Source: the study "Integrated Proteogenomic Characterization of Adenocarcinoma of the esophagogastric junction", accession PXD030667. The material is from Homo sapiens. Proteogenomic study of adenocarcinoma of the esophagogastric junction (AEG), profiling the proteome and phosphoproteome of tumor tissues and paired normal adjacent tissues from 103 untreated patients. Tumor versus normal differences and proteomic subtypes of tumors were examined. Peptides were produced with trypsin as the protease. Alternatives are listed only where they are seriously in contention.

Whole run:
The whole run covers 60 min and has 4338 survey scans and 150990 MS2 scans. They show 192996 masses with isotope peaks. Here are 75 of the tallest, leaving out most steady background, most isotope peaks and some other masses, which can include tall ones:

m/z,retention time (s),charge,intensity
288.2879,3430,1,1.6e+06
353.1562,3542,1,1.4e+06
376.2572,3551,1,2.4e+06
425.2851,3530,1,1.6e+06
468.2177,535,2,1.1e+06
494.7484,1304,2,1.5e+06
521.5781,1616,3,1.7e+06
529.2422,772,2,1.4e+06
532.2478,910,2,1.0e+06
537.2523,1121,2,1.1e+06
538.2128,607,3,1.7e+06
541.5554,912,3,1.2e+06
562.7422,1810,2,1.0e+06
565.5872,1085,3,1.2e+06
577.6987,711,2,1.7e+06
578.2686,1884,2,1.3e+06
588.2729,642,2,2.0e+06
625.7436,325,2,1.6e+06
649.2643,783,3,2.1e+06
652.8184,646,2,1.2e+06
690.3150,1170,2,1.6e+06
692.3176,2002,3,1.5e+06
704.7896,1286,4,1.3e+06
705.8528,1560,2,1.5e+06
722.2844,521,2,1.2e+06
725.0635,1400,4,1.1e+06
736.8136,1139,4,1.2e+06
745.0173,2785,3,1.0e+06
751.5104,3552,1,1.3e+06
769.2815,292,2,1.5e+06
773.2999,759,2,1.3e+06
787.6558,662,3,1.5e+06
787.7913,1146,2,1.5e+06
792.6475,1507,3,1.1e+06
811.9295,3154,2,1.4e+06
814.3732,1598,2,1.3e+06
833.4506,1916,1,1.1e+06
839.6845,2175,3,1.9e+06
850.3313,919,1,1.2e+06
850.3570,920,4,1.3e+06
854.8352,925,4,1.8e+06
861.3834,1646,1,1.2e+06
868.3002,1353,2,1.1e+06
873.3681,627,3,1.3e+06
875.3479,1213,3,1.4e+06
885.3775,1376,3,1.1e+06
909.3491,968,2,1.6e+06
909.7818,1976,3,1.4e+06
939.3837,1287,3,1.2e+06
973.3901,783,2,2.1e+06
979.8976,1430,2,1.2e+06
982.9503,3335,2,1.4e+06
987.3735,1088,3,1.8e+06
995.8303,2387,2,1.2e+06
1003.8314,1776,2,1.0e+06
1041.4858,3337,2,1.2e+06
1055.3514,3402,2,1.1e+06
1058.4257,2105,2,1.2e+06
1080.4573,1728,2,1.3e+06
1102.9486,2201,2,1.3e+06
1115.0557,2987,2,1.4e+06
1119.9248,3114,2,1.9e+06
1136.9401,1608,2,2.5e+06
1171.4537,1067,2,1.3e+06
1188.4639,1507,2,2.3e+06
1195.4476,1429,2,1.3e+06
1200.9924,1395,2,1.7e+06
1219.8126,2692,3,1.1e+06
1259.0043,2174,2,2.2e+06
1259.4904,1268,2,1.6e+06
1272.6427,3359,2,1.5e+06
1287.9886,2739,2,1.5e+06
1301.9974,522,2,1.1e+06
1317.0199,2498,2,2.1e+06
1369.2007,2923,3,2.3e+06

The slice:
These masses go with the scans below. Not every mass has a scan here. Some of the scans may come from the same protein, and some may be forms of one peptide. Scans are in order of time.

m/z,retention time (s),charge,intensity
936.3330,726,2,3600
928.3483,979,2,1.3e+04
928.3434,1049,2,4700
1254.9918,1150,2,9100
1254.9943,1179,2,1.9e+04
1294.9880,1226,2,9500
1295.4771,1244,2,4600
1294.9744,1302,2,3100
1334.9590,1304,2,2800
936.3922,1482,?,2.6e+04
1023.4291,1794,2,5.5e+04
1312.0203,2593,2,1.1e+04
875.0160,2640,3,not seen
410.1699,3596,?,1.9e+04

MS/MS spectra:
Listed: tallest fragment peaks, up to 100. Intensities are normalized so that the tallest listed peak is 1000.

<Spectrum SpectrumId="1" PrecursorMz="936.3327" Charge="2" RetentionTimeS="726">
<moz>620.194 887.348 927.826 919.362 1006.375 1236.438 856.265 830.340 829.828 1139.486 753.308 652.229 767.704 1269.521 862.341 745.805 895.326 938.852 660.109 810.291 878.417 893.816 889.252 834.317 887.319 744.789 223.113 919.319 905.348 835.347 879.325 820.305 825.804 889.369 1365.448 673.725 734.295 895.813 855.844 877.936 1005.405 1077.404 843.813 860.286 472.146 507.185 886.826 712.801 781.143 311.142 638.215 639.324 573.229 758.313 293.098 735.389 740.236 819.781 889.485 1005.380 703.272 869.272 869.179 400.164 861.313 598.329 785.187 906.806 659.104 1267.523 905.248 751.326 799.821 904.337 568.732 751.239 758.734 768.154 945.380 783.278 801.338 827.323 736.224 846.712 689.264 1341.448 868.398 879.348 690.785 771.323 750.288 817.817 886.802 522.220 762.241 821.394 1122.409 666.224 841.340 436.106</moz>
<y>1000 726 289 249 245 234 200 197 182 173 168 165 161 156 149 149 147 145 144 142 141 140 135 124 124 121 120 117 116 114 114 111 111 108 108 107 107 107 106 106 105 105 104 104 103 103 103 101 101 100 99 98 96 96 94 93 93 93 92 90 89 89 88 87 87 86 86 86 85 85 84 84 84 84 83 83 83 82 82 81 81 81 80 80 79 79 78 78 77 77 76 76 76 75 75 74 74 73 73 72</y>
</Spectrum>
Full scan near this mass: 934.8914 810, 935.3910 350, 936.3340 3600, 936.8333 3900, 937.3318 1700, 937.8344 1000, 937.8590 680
Fragment assignments: 436.106 is y3; 620.194 is y5; 862.341 is y7; 919.362 is y8; 1006.375 is y9; 1236.438 is y11; 507.185 is b5; 810.291 is y15-18^2+; 753.308 is b15-18^2+; 887.348 is p-98^2+; 904.337 is p-64^2+; 927.826 is p-17^2+
Potential peptides:
1) SM[Oxidation]GSQEDDSGNKPSSY[Phospho]S (very weak, 35%)
2) SM[Oxidation]GSQEDDSGNKPSS[Phospho]YS (very weak, 30%)
3) SM[Oxidation]GSQEDDSGNKPSSYS[Phospho] (very weak, 20%)
4) SM[Oxidation]GSQEDDSGNKPS[Phospho]SYS (very weak, 5%)
Source protein: COP9 signalosome complex subunit 3 (COPS3, Q9UNS2)

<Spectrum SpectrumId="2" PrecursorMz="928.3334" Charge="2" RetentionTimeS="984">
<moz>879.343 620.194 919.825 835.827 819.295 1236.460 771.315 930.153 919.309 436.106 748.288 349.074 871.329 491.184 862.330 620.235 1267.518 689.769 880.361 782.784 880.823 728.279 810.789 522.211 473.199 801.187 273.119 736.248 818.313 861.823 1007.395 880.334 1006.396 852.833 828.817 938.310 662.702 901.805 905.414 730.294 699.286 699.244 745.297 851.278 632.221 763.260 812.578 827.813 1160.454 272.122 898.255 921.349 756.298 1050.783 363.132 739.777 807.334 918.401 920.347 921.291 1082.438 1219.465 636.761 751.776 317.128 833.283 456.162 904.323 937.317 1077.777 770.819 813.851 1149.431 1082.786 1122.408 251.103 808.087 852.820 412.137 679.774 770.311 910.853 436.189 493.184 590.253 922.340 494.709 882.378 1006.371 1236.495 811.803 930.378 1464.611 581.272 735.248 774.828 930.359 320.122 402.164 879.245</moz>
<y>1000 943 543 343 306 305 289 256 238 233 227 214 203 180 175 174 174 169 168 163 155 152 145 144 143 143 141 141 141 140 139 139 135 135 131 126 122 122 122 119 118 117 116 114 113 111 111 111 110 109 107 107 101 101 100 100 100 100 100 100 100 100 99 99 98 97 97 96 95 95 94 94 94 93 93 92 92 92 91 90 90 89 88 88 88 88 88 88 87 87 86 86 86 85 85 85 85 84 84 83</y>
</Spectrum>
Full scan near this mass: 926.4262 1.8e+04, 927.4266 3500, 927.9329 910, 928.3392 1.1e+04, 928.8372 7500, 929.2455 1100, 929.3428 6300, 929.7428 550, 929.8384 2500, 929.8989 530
Fragment assignments: 436.106 is y3; 620.194 is y5; 748.288 is y6; 862.330 is y7; 1006.396 is y9; 1236.460 is y11; 819.295 is y15^2+; 363.132 is b4; 491.184 is b5; 620.235 is b6; 735.248 is b7; 937.317 is b9; 1236.495 is b12; 251.103 is y2-18; 522.211 is y5-98; 730.294 is y6-18; 1267.518 is y12-98; 770.311 is y15-98^2+; 810.789 is y15-17^2+; 835.827 is y16-98^2+; 919.309 is b9-18; 1219.465 is b12-17; 745.297 is b15-98^2+; 879.343 is p-98^2+; 919.825 is p-17^2+; 273.119 is internal GSQ; 770.819 is y15-98^2+ isotope; 1007.395 is y9 isotope
Potential peptides:
1) SMGSQEDDSGNKPSS[Phospho]YS (weak, 60%)
2) SMGSQEDDSGNKPS[Phospho]SYS (very weak, 20%)
3) SMGSQEDDSGNKPSSYS[Phospho] (very weak, 15%)
Source protein: COP9 signalosome complex subunit 3 (COPS3, Q9UNS2)

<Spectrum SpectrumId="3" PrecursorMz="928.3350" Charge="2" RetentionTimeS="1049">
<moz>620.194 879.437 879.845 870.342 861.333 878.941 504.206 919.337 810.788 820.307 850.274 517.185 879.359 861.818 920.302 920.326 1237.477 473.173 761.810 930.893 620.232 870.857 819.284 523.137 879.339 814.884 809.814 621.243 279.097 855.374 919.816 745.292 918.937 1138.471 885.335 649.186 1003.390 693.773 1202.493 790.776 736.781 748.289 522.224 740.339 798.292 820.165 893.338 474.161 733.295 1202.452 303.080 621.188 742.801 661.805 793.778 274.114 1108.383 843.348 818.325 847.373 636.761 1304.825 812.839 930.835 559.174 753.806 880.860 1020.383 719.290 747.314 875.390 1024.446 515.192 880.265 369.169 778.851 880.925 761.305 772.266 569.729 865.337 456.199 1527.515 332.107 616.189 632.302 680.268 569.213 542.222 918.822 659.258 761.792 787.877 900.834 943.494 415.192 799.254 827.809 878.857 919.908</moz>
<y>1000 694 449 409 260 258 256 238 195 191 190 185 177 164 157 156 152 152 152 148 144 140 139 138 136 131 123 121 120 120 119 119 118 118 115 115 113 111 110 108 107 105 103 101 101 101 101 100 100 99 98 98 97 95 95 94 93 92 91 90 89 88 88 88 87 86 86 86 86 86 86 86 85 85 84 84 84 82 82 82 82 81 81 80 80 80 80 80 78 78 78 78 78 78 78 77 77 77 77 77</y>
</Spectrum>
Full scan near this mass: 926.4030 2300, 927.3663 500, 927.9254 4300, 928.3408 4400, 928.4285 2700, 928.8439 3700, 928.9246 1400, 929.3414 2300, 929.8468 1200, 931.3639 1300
Fragment assignments: 523.137 is y4; 620.194 is y5; 748.289 is y6; 790.776 is y14^2+; 620.232 is b6; 850.274 is b8; 1108.383 is b11; 522.224 is y5-98; 1138.471 is y11-98; 569.729 is y11-98^2+; 810.788 is y15-17^2+; 473.173 is b5-18; 474.161 is b5-17; 920.302 is b9-17; 745.292 is b15-98^2+; 879.359 is p-98^2+; 919.337 is p-18^2+; 919.816 is p-17^2+; 920.326 is p-17^2+ isotope
Potential peptides:
1) SMGSQEDDSGNKPSS[Phospho]YS (weak, 60%)
2) SMGSQEDDSGNKPS[Phospho]SYS (very weak, 20%)
3) SMGSQEDDSGNKPSSYS[Phospho] (very weak, 10%)
Source protein: COP9 signalosome complex subunit 3 (COPS3, Q9UNS2)

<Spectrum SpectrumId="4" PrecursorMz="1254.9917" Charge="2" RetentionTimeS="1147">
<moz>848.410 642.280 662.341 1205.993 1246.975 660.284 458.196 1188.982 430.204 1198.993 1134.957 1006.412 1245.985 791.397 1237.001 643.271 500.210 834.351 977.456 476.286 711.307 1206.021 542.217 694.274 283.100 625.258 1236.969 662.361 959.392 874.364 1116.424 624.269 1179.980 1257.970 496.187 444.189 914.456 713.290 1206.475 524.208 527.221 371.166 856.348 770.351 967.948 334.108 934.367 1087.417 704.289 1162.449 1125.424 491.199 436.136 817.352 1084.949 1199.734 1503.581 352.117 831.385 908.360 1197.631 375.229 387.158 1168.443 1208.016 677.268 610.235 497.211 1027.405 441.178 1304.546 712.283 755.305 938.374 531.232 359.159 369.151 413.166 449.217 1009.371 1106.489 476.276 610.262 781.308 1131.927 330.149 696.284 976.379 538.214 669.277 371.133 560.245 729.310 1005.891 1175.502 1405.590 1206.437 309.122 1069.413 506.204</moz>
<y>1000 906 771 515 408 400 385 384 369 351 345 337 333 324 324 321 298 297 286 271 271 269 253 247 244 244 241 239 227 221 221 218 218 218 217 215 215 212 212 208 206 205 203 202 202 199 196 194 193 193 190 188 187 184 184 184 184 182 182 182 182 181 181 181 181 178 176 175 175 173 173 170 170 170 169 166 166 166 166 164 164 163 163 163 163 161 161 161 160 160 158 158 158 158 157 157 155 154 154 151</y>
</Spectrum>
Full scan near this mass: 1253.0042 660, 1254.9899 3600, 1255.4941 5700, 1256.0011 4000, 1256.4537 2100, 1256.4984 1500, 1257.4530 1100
Fragment assignments: 375.229 is y3; 476.286 is y4; 662.341 is y6; 791.397 is y7; 848.410 is y8; 977.456 is y9; 1106.489 is y10; 1503.581 is y13; 387.158 is b4; 458.196 is b5; 660.284 is b7; 834.351 is b9; 1006.412 is b11; 831.385 is y8-17; 1175.502 is y11-98; 1304.546 is y12-98; 1405.590 is y13-98; 1084.949 is y22-98^2+; 1125.424 is y22-17^2+; 1188.982 is y23-18^2+; 369.151 is b4-18; 441.178 is b5-17; 542.217 is b6-17; 642.280 is b7-18; 643.271 is b7-17; 729.310 is b8-18; 874.364 is b10-17; 430.204 is a5; 1206.021 is p-98^2+; 1245.985 is p-18^2+
Potential peptides:
1) NQSGATTSSGDTES[Phospho]EEGEGETTVR (very strong, 98%)
Source protein: Solute carrier family 45 member 4 (SLC45A4, Q5BKX6)

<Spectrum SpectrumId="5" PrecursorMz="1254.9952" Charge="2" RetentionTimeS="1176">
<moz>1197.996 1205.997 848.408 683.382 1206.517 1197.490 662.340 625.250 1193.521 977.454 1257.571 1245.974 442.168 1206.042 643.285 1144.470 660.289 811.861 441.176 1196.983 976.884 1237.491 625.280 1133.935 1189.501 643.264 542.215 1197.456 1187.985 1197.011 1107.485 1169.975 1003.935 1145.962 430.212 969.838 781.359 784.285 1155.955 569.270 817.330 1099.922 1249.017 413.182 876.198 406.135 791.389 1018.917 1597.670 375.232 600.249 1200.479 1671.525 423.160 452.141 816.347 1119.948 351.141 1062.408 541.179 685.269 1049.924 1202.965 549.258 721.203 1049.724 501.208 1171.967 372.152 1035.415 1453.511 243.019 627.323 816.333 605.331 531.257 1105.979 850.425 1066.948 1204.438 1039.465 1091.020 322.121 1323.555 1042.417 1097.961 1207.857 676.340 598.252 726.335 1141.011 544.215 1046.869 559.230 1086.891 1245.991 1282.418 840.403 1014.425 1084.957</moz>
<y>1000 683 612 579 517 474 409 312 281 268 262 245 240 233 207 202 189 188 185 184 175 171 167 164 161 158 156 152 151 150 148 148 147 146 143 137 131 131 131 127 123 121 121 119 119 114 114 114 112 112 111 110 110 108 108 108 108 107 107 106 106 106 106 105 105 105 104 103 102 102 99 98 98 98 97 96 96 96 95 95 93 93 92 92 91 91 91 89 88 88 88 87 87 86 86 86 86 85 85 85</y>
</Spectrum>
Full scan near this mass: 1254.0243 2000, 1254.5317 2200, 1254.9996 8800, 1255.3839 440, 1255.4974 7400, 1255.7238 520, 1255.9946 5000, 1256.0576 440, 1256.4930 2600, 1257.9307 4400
The same precursor as scan 4 and at about the same time. A modification may sit on another residue here, which would move the fragments between the two sites. Recurring here: scan 4's b7, y3, y6, y7, y8 and y9.
Fragment assignments: 375.232 is y3; 605.331 is y5; 662.340 is y6; 791.389 is y7; 848.408 is y8; 977.454 is y9; 1193.521 is y11; 1133.935 is y22^2+; 1197.996 is y23^2+; 660.289 is b7; 1084.957 is y22-98^2+; 441.176 is b5-17; 542.215 is b6-17; 643.264 is b7-17; 816.347 is b9-18; 817.330 is b9-17; 1205.997 is p-98^2+; 1245.991 is p-18^2+
Potential peptides:
1) NQSGATTSSGDT[Phospho]ESEEGEGETTVR (weak, 50%)
2) NQSGATTSS[Phospho]GDTESEEGEGETTVR (very weak, 20%)
3) NQSGATTS[Phospho]SGDTESEEGEGETTVR (very weak, 10%)
Source protein: Solute carrier family 45 member 4 (SLC45A4, Q5BKX6)

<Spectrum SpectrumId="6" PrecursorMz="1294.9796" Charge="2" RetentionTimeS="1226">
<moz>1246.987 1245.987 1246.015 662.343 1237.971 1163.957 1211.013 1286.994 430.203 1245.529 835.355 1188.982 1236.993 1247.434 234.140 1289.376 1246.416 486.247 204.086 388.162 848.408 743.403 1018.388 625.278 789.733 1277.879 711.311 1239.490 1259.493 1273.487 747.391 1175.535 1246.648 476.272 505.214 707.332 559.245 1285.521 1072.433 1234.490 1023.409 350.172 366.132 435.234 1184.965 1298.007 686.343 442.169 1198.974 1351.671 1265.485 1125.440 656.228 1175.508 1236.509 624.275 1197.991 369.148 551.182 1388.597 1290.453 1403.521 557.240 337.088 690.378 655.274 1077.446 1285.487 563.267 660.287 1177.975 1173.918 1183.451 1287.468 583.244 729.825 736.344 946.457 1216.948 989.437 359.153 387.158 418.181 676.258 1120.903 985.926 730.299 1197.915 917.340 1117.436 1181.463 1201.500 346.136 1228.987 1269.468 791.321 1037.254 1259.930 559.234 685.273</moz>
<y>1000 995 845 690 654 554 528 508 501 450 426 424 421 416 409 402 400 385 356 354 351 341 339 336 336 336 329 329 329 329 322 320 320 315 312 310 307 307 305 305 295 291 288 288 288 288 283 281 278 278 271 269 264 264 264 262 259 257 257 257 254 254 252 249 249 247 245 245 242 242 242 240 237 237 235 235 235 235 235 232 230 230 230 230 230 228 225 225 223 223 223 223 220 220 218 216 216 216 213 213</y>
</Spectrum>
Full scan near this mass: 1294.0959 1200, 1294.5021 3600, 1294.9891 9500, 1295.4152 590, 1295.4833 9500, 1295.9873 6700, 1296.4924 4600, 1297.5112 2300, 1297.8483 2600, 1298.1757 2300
Fragment assignments: 476.272 is y4; 662.343 is y6; 848.408 is y8; 1273.487 is y11; 1173.918 is y22^2+; 1237.971 is y23^2+; 387.158 is b4; 559.245 is b6; 660.287 is b7; 1175.508 is y11-98; 1188.982 is y23-98^2+; 369.148 is b4-18; 730.299 is b8-17; 1245.987 is p-98^2+
Potential peptides:
1) NQSGATTSS[Phospho]GDTES[Phospho]EEGEGETTVR (very weak, 35%)
2) NQSGATTSSGDT[Phospho]ES[Phospho]EEGEGETTVR (very weak, 25%)
3) NQSGATTS[Phospho]SGDTES[Phospho]EEGEGETTVR (very weak, 20%)
Source protein: Solute carrier family 45 member 4 (SLC45A4, Q5BKX6)

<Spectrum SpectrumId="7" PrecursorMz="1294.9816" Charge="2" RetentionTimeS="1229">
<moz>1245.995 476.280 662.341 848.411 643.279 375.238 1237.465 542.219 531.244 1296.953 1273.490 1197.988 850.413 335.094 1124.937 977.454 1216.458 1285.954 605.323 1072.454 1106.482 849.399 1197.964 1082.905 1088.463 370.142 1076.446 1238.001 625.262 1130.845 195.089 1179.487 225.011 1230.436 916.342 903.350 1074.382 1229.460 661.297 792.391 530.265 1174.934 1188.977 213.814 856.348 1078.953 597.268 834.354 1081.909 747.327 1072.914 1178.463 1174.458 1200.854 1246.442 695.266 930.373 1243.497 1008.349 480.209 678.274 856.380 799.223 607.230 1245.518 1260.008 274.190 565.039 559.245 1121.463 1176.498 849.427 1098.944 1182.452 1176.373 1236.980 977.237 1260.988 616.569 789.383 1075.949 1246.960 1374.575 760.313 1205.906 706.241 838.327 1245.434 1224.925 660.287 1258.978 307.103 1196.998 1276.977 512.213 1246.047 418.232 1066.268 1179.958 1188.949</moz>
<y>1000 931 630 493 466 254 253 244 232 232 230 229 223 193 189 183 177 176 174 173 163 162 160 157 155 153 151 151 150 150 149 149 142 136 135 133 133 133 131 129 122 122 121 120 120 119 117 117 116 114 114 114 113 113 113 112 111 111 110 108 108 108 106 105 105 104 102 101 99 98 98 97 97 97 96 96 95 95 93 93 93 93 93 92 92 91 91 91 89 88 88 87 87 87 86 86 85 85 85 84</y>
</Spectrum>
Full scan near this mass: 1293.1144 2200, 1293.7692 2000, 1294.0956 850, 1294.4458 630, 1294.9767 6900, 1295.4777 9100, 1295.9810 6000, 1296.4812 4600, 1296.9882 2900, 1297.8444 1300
Fragment assignments: 274.190 is y2; 375.238 is y3; 476.280 is y4; 605.323 is y5; 662.341 is y6; 848.411 is y8; 977.454 is y9; 1106.482 is y10; 1273.490 is y11; 559.245 is b6; 660.287 is b7; 747.327 is b8; 834.354 is b9; 916.342 is y17-98^2+; 1124.937 is y22-98^2+; 1188.977 is y23-98^2+; 1229.460 is y23-17^2+; 370.142 is b4-17; 542.219 is b6-17; 643.279 is b7-17; 1245.995 is p-98^2+; 1285.954 is p-18^2+
Potential peptides:
1) NQSGATTSSGDT[Phospho]ES[Phospho]EEGEGETTVR (weak, 50%)
2) NQSGATTSS[Phospho]GDTES[Phospho]EEGEGETTVR (weak, 40%)
3) NQSGATTS[Phospho]SGDTES[Phospho]EEGEGETTVR (very weak, 5%)
Source protein: Solute carrier family 45 member 4 (SLC45A4, Q5BKX6)

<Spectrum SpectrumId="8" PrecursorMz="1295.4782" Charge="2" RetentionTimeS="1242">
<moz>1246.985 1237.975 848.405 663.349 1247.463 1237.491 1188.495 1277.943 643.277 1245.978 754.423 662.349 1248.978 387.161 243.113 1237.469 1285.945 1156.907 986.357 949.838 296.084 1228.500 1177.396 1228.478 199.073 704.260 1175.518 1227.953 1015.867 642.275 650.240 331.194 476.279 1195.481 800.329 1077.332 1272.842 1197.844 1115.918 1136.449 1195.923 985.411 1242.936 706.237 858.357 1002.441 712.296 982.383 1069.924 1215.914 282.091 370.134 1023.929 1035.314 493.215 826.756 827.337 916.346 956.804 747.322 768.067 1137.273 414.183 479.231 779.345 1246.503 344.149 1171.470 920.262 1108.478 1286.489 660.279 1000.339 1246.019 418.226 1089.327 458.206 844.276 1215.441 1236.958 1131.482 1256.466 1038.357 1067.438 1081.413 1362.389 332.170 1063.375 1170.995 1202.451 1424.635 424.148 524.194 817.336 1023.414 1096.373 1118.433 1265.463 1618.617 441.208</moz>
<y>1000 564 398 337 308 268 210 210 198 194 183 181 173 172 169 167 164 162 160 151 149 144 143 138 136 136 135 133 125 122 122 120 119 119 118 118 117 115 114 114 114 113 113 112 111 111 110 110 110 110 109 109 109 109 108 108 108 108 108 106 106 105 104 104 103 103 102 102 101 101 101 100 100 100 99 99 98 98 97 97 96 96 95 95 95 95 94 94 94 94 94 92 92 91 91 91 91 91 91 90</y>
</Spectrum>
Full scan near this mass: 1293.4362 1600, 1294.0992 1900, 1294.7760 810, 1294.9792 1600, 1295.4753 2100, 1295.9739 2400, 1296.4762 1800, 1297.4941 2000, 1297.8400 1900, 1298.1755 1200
Fragment assignments: 476.279 is y4; 662.349 is y6; 848.405 is y8; 1618.617 is y14; 1015.867 is y18^2+; 1237.975 is y23^2+; 243.113 is b2; 387.161 is b4; 458.206 is b5; 747.322 is b8; 1175.518 is y11-98; 1256.466 is y11-17; 916.346 is y17-98^2+; 956.804 is y17-17^2+; 1081.413 is y21-98^2+; 370.134 is b4-17; 642.275 is b7-18; 643.277 is b7-17; 1245.978 is p-98^2+; 1286.489 is p-17^2+; 663.349 is y6 isotope
Potential peptides:
1) NQSGATTSS[Phospho]GDTES[Phospho]EEGEGETTVR via the M+1 peak (weak, 40%)
2) NQSGATTS[Phospho]SGDTES[Phospho]EEGEGETTVR via the M+1 peak (very weak, 20%)
3) NQSGATTSSGDT[Phospho]ES[Phospho]EEGEGETTVR via the M+1 peak (very weak, 15%)
Source protein: Solute carrier family 45 member 4 (SLC45A4, Q5BKX6), if the peptide is right

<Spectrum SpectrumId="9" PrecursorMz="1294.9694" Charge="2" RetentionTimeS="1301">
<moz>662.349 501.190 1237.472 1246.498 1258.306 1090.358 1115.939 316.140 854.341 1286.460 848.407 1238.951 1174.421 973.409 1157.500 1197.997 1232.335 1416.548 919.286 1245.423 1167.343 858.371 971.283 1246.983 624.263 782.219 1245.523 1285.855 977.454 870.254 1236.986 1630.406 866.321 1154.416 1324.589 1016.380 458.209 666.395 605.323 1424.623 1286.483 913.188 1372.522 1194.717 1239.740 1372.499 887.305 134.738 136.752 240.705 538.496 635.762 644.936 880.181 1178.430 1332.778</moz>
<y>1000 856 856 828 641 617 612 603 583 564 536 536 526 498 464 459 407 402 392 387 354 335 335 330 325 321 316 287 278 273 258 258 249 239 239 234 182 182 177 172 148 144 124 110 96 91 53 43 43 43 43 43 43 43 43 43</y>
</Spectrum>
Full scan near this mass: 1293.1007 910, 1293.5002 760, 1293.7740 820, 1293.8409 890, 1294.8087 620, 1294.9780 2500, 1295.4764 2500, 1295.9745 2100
Fragment assignments: 605.323 is y5; 662.349 is y6; 848.407 is y8; 977.454 is y9; 1286.460 is p-17^2+
Potential peptides:
1) NQSGATTS[Phospho]SGDTES[Phospho]EEGEGETTVR (very weak, 10%)
2) NQSGATTSS[Phospho]GDTES[Phospho]EEGEGETTVR (very weak, 10%)
3) NQS[Phospho]GATTSSGDTES[Phospho]EEGEGETTVR (very weak, 10%)
4) NQSGATTSSGDT[Phospho]ES[Phospho]EEGEGETTVR (very weak, 5%)
Source protein: Solute carrier family 45 member 4 (SLC45A4, Q5BKX6), if the peptide is right

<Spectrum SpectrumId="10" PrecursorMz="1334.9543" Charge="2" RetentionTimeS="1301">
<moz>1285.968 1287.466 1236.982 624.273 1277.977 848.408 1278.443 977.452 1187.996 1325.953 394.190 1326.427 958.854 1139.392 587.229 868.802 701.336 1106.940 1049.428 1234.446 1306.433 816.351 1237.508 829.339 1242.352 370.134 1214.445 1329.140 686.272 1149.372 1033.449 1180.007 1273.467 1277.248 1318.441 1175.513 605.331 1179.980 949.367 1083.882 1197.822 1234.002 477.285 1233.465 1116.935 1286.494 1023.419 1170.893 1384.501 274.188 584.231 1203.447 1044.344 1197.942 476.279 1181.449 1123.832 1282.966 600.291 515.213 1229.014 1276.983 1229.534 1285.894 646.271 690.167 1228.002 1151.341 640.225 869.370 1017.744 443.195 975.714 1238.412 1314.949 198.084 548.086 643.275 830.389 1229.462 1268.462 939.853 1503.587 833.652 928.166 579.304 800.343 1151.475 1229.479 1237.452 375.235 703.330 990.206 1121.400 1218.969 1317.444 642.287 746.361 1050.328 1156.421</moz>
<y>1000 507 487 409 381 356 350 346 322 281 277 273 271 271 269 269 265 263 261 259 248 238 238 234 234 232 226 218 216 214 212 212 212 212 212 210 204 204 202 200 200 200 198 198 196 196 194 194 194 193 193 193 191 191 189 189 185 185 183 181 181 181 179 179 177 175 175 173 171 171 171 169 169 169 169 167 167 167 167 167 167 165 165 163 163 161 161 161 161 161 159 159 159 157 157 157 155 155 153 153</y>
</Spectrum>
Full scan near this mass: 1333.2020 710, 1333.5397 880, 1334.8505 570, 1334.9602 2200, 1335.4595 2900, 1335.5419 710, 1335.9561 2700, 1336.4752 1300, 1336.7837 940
Fragment assignments: 274.188 is y2; 375.235 is y3; 476.279 is y4; 605.331 is y5; 848.408 is y8; 977.452 is y9; 1503.587 is y13; 1175.513 is y11-98; 1121.400 is y21-18^2+; 642.287 is b7-98; 1285.968 is p-98^2+; 1325.953 is p-18^2+
Potential peptides:
1) NQS[Phospho]GATTSS[Phospho]GDTES[Phospho]EEGEGETTVR (very weak, 15%)
2) NQS[Phospho]GATTS[Phospho]SGDTES[Phospho]EEGEGETTVR (very weak, 15%)
3) NQSGATTS[Phospho]S[Phospho]GDTES[Phospho]EEGEGETTVR (very weak, 10%)
4) NQSGAT[Phospho]TSS[Phospho]GDTES[Phospho]EEGEGETTVR (very weak, 5%)
Source protein: Solute carrier family 45 member 4 (SLC45A4, Q5BKX6), if the peptide is right

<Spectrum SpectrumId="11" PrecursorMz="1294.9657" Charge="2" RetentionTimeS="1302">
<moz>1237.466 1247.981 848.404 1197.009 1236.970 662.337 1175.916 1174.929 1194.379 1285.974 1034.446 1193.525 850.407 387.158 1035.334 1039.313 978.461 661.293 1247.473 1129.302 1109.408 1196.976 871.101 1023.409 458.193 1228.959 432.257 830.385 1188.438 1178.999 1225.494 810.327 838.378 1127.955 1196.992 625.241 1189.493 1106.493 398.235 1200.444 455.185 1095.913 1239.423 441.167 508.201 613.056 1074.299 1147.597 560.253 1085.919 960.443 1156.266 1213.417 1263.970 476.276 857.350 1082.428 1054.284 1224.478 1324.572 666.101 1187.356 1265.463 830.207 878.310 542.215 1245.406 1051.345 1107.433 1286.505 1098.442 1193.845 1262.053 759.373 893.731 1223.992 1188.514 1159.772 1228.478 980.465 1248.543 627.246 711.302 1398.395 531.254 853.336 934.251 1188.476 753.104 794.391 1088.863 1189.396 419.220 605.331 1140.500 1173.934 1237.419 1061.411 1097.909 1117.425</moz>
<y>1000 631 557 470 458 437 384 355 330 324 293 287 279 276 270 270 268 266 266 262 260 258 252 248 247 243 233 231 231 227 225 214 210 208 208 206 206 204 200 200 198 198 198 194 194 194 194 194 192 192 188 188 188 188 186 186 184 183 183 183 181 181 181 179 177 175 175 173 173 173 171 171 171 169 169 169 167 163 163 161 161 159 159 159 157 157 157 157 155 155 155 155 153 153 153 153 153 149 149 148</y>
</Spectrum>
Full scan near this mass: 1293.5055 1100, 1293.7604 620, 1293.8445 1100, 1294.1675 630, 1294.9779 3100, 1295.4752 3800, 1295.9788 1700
Fragment assignments: 476.276 is y4; 605.331 is y5; 662.337 is y6; 848.404 is y8; 1106.493 is y10; 1193.525 is y11; 1173.934 is y22^2+; 387.158 is b4; 458.193 is b5; 830.385 is y8-18; 960.443 is y9-17; 1228.959 is y23-18^2+; 441.167 is b5-17; 542.215 is b6-17; 1285.974 is p-18^2+
Potential peptides:
1) NQSGATTSS[Phospho]GDT[Phospho]ESEEGEGETTVR (very weak, 20%)
2) NQSGATTS[Phospho]SGDT[Phospho]ESEEGEGETTVR (very weak, 15%)
3) NQSGATTS[Phospho]S[Phospho]GDTESEEGEGETTVR (very weak, 10%)
4) NQSGATT[Phospho]SSGDT[Phospho]ESEEGEGETTVR (very weak, 5%)
Source protein: Solute carrier family 45 member 4 (SLC45A4, Q5BKX6), if the peptide is right

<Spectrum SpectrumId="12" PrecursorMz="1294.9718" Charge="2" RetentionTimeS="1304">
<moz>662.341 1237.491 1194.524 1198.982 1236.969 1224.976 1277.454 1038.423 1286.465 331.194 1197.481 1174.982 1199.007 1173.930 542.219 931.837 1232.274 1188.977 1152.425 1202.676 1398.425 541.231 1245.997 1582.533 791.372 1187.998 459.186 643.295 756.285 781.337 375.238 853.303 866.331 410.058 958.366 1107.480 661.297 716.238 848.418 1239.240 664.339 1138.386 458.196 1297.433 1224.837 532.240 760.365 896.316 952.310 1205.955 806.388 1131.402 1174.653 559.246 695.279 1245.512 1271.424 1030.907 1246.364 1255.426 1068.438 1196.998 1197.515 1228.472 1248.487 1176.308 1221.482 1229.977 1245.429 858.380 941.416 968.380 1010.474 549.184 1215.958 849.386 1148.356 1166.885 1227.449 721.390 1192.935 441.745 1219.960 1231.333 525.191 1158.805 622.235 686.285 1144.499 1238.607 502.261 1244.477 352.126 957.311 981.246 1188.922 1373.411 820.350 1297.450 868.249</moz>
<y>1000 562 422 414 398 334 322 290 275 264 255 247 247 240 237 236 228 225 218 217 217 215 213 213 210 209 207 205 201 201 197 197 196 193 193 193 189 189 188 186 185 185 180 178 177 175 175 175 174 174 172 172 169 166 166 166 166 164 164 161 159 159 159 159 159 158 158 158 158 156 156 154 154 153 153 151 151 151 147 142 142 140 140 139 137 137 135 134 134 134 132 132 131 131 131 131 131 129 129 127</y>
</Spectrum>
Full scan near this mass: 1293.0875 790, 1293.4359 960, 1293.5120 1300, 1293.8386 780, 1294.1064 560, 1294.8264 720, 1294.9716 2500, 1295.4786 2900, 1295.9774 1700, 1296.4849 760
Fragment assignments: 375.238 is y3; 662.341 is y6; 848.418 is y8; 1173.930 is y22^2+; 458.196 is b5; 559.246 is b6; 1188.977 is y23-98^2+; 541.231 is b6-18; 542.219 is b6-17; 896.316 is b9-18; 1245.997 is p-98^2+; 1286.465 is p-17^2+
Potential peptides:
1) NQSGATTS[Phospho]SGDTES[Phospho]EEGEGETTVR (very weak, 15%)
2) NQSGATTSS[Phospho]GDTES[Phospho]EEGEGETTVR (very weak, 15%)
3) NQSGATTSSGDT[Phospho]ES[Phospho]EEGEGETTVR (very weak, 15%)
4) NQSGATT[Phospho]SSGDTES[Phospho]EEGEGETTVR (very weak, 10%)
Source protein: Solute carrier family 45 member 4 (SLC45A4, Q5BKX6), if the peptide is right

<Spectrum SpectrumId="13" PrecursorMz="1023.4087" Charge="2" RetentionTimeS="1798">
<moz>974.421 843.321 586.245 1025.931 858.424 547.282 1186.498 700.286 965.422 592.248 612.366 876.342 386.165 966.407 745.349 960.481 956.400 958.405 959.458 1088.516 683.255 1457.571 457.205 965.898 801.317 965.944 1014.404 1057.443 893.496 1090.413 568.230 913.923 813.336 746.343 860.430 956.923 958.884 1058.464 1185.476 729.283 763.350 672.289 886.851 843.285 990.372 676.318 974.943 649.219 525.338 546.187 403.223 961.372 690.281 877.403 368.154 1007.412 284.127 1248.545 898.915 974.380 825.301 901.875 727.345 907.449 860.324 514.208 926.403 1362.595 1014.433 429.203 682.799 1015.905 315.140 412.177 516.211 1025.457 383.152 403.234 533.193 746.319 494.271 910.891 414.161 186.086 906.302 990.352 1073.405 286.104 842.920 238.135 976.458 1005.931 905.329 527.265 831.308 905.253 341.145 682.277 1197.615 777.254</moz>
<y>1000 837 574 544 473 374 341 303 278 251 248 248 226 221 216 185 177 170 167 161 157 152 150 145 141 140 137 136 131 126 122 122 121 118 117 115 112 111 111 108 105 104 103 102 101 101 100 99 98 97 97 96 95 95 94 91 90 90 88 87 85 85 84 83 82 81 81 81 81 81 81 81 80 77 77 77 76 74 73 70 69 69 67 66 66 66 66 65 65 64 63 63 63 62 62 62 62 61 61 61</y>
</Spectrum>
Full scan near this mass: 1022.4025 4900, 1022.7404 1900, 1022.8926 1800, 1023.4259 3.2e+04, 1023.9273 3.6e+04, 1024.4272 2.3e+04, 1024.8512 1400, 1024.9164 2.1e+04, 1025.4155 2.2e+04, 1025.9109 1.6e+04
Fragment assignments: 403.234 is y3; 547.282 is y5; 676.318 is y6; 843.321 is y7; 956.400 is y8; 1057.443 is y9; 1186.498 is y10; 186.086 is b3; 386.165 is b5; 457.205 is b6; 586.245 is b7; 700.286 is b8; 860.324 is b9; 1090.413 is b11; 745.349 is y7-98; 825.301 is y7-18; 858.424 is y8-98; 1088.516 is y10-98; 1248.545 is y11-98; 1362.595 is y12-98; 746.319 is y13-98^2+; 886.851 is y15-17^2+; 368.154 is b5-18; 568.230 is b7-18; 682.277 is b8-18; 683.255 is b8-17; 843.285 is b9-17; 1073.405 is b11-17; 1185.476 is b12-18; 672.289 is a8; 974.421 is p-98^2+; 1014.404 is p-18^2+
Potential peptides:
1) AGGAEAENC[Carbamidomethyl]ETIS[Phospho]EGSIDR (strong, 90%)
2) AGGAEAENC[Carbamidomethyl]ETISEGS[Phospho]IDR (very weak, 5%)
Source protein: Solute carrier family 45 member 4 (SLC45A4, Q5BKX6)

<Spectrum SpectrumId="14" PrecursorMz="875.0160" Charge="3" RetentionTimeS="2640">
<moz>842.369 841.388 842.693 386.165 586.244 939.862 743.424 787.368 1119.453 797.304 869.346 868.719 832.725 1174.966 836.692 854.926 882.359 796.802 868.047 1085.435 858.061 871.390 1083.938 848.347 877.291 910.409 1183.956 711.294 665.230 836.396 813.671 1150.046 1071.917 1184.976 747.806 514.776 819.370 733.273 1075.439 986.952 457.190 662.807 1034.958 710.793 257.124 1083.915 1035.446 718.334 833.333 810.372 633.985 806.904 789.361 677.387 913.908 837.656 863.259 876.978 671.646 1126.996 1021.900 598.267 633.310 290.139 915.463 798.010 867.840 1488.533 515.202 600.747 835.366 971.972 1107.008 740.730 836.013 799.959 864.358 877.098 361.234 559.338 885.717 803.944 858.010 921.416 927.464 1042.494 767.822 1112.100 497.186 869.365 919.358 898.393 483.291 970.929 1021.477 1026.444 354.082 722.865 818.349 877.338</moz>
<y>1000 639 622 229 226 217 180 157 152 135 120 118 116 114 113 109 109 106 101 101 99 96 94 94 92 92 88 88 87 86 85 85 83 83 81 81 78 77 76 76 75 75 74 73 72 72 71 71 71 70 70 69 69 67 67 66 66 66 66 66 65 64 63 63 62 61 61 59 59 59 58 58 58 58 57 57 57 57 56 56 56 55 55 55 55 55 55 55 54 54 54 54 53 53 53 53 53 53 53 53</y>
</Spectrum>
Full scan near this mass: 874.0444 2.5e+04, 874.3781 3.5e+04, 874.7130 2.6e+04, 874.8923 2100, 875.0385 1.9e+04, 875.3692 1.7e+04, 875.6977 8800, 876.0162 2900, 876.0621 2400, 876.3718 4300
Fragment assignments: 710.793 is y11^2+; 882.359 is y14^2+; 1083.938 is y17^2+; 1119.453 is y18^2+; 1183.956 is y19^2+; 257.124 is b4; 386.165 is b5; 586.244 is b7; 718.334 is y12-98^2+; 1034.958 is y17-98^2+; 1075.439 is y17-17^2+; 1174.966 is y19-18^2+; 842.369 is p-98^3+; 869.346 is p-17^3+; 711.294 is y11^2+ isotope
Potential peptides:
1) AGGAEAENC[Carbamidomethyl]ETIS[Phospho]EGS[Phospho]IDRIPMR (moderate, 80%)
Source protein: Solute carrier family 45 member 4 (SLC45A4, Q5BKX6), if the peptide is right

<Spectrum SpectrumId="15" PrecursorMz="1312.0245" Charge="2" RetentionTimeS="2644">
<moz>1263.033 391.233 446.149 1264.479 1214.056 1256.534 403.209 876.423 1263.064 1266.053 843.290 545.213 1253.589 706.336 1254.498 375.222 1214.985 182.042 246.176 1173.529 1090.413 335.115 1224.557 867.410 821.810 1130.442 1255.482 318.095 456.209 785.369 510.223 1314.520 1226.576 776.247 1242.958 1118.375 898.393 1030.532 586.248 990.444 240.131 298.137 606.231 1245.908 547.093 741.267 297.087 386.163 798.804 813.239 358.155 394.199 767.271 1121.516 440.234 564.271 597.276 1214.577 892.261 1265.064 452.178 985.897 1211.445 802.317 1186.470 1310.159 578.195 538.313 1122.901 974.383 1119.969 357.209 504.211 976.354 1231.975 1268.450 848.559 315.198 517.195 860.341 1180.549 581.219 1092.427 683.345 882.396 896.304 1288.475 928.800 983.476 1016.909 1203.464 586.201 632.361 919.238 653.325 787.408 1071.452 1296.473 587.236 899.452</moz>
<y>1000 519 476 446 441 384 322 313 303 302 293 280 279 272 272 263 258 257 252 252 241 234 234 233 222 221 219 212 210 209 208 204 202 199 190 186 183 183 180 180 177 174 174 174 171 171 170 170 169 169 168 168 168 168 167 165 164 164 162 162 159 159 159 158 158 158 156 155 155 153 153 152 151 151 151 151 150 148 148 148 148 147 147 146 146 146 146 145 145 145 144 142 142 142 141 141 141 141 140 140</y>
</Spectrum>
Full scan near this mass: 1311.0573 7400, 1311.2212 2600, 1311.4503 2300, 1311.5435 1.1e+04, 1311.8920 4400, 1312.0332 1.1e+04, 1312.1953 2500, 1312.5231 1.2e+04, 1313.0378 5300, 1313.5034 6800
Compared with scan 13, the neutral mass is about 577.23 Da heavier. The peaks in common include scan 13's b5, b7 and b11.
Fragment assignments: 403.209 is y3; 1253.589 is y10; 386.163 is b5; 586.248 is b7; 1090.413 is b11; 843.290 is b9-17; 1186.470 is b12-17; 1263.033 is p-98^2+
Potential peptides:
1) AGGAEAENC[Carbamidomethyl]ETIS[Phospho]EGS[Phospho]IDRIPMR (weak, 55%)
Source protein: Solute carrier family 45 member 4 (SLC45A4, Q5BKX6), if the peptide is right

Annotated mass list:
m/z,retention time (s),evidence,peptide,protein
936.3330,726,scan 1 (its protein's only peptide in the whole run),SM[Oxidation]GSQEDDSGNKPSSY[Phospho]S (site uncertain),COPS3 (rests on one peptide)
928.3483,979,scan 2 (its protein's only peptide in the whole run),SMGSQEDDSGNKPSS[Phospho]YS (site uncertain),COPS3 (rests on one peptide)
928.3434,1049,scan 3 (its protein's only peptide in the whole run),SMGSQEDDSGNKPSS[Phospho]YS (site uncertain),COPS3 (rests on one peptide)
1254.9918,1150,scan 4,NQSGATTSSGDTES[Phospho]EEGEGETTVR,SLC45A4
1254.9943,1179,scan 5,NQSGATTSSGDT[Phospho]ESEEGEGETTVR (site uncertain),SLC45A4
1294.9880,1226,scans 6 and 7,NQSGATTSSGDT[Phospho]ES[Phospho]EEGEGETTVR (site uncertain),SLC45A4
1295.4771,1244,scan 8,NQSGATTSS[Phospho]GDTES[Phospho]EEGEGETTVR via the M+1 peak (only a guess),"SLC45A4, if the peptide is right"
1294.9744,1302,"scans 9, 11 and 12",NQSGATTSS[Phospho]GDT[Phospho]ESEEGEGETTVR (only a guess),"SLC45A4, if the peptide is right"
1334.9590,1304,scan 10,NQS[Phospho]GATTSS[Phospho]GDTES[Phospho]EEGEGETTVR (only a guess),"SLC45A4, if the peptide is right"
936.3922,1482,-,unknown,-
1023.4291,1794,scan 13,AGGAEAENC[Carbamidomethyl]ETIS[Phospho]EGSIDR (site uncertain),SLC45A4
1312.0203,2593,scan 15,AGGAEAENC[Carbamidomethyl]ETIS[Phospho]EGS[Phospho]IDRIPMR (uncertain),"SLC45A4, if the peptide is right"
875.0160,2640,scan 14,AGGAEAENC[Carbamidomethyl]ETIS[Phospho]EGS[Phospho]IDRIPMR (uncertain),"SLC45A4, if the peptide is right"
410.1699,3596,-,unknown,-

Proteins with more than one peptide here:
- Scans 4, 5, 6, 7 and 13: 2 peptides of Solute carrier family 45 member 4 (SLC45A4, Q5BKX6). These scans cover residues 28-46 and 472-495 of its 768 residues. Scans 8, 9, 10, 11, 12, 14 and 15 may belong here too.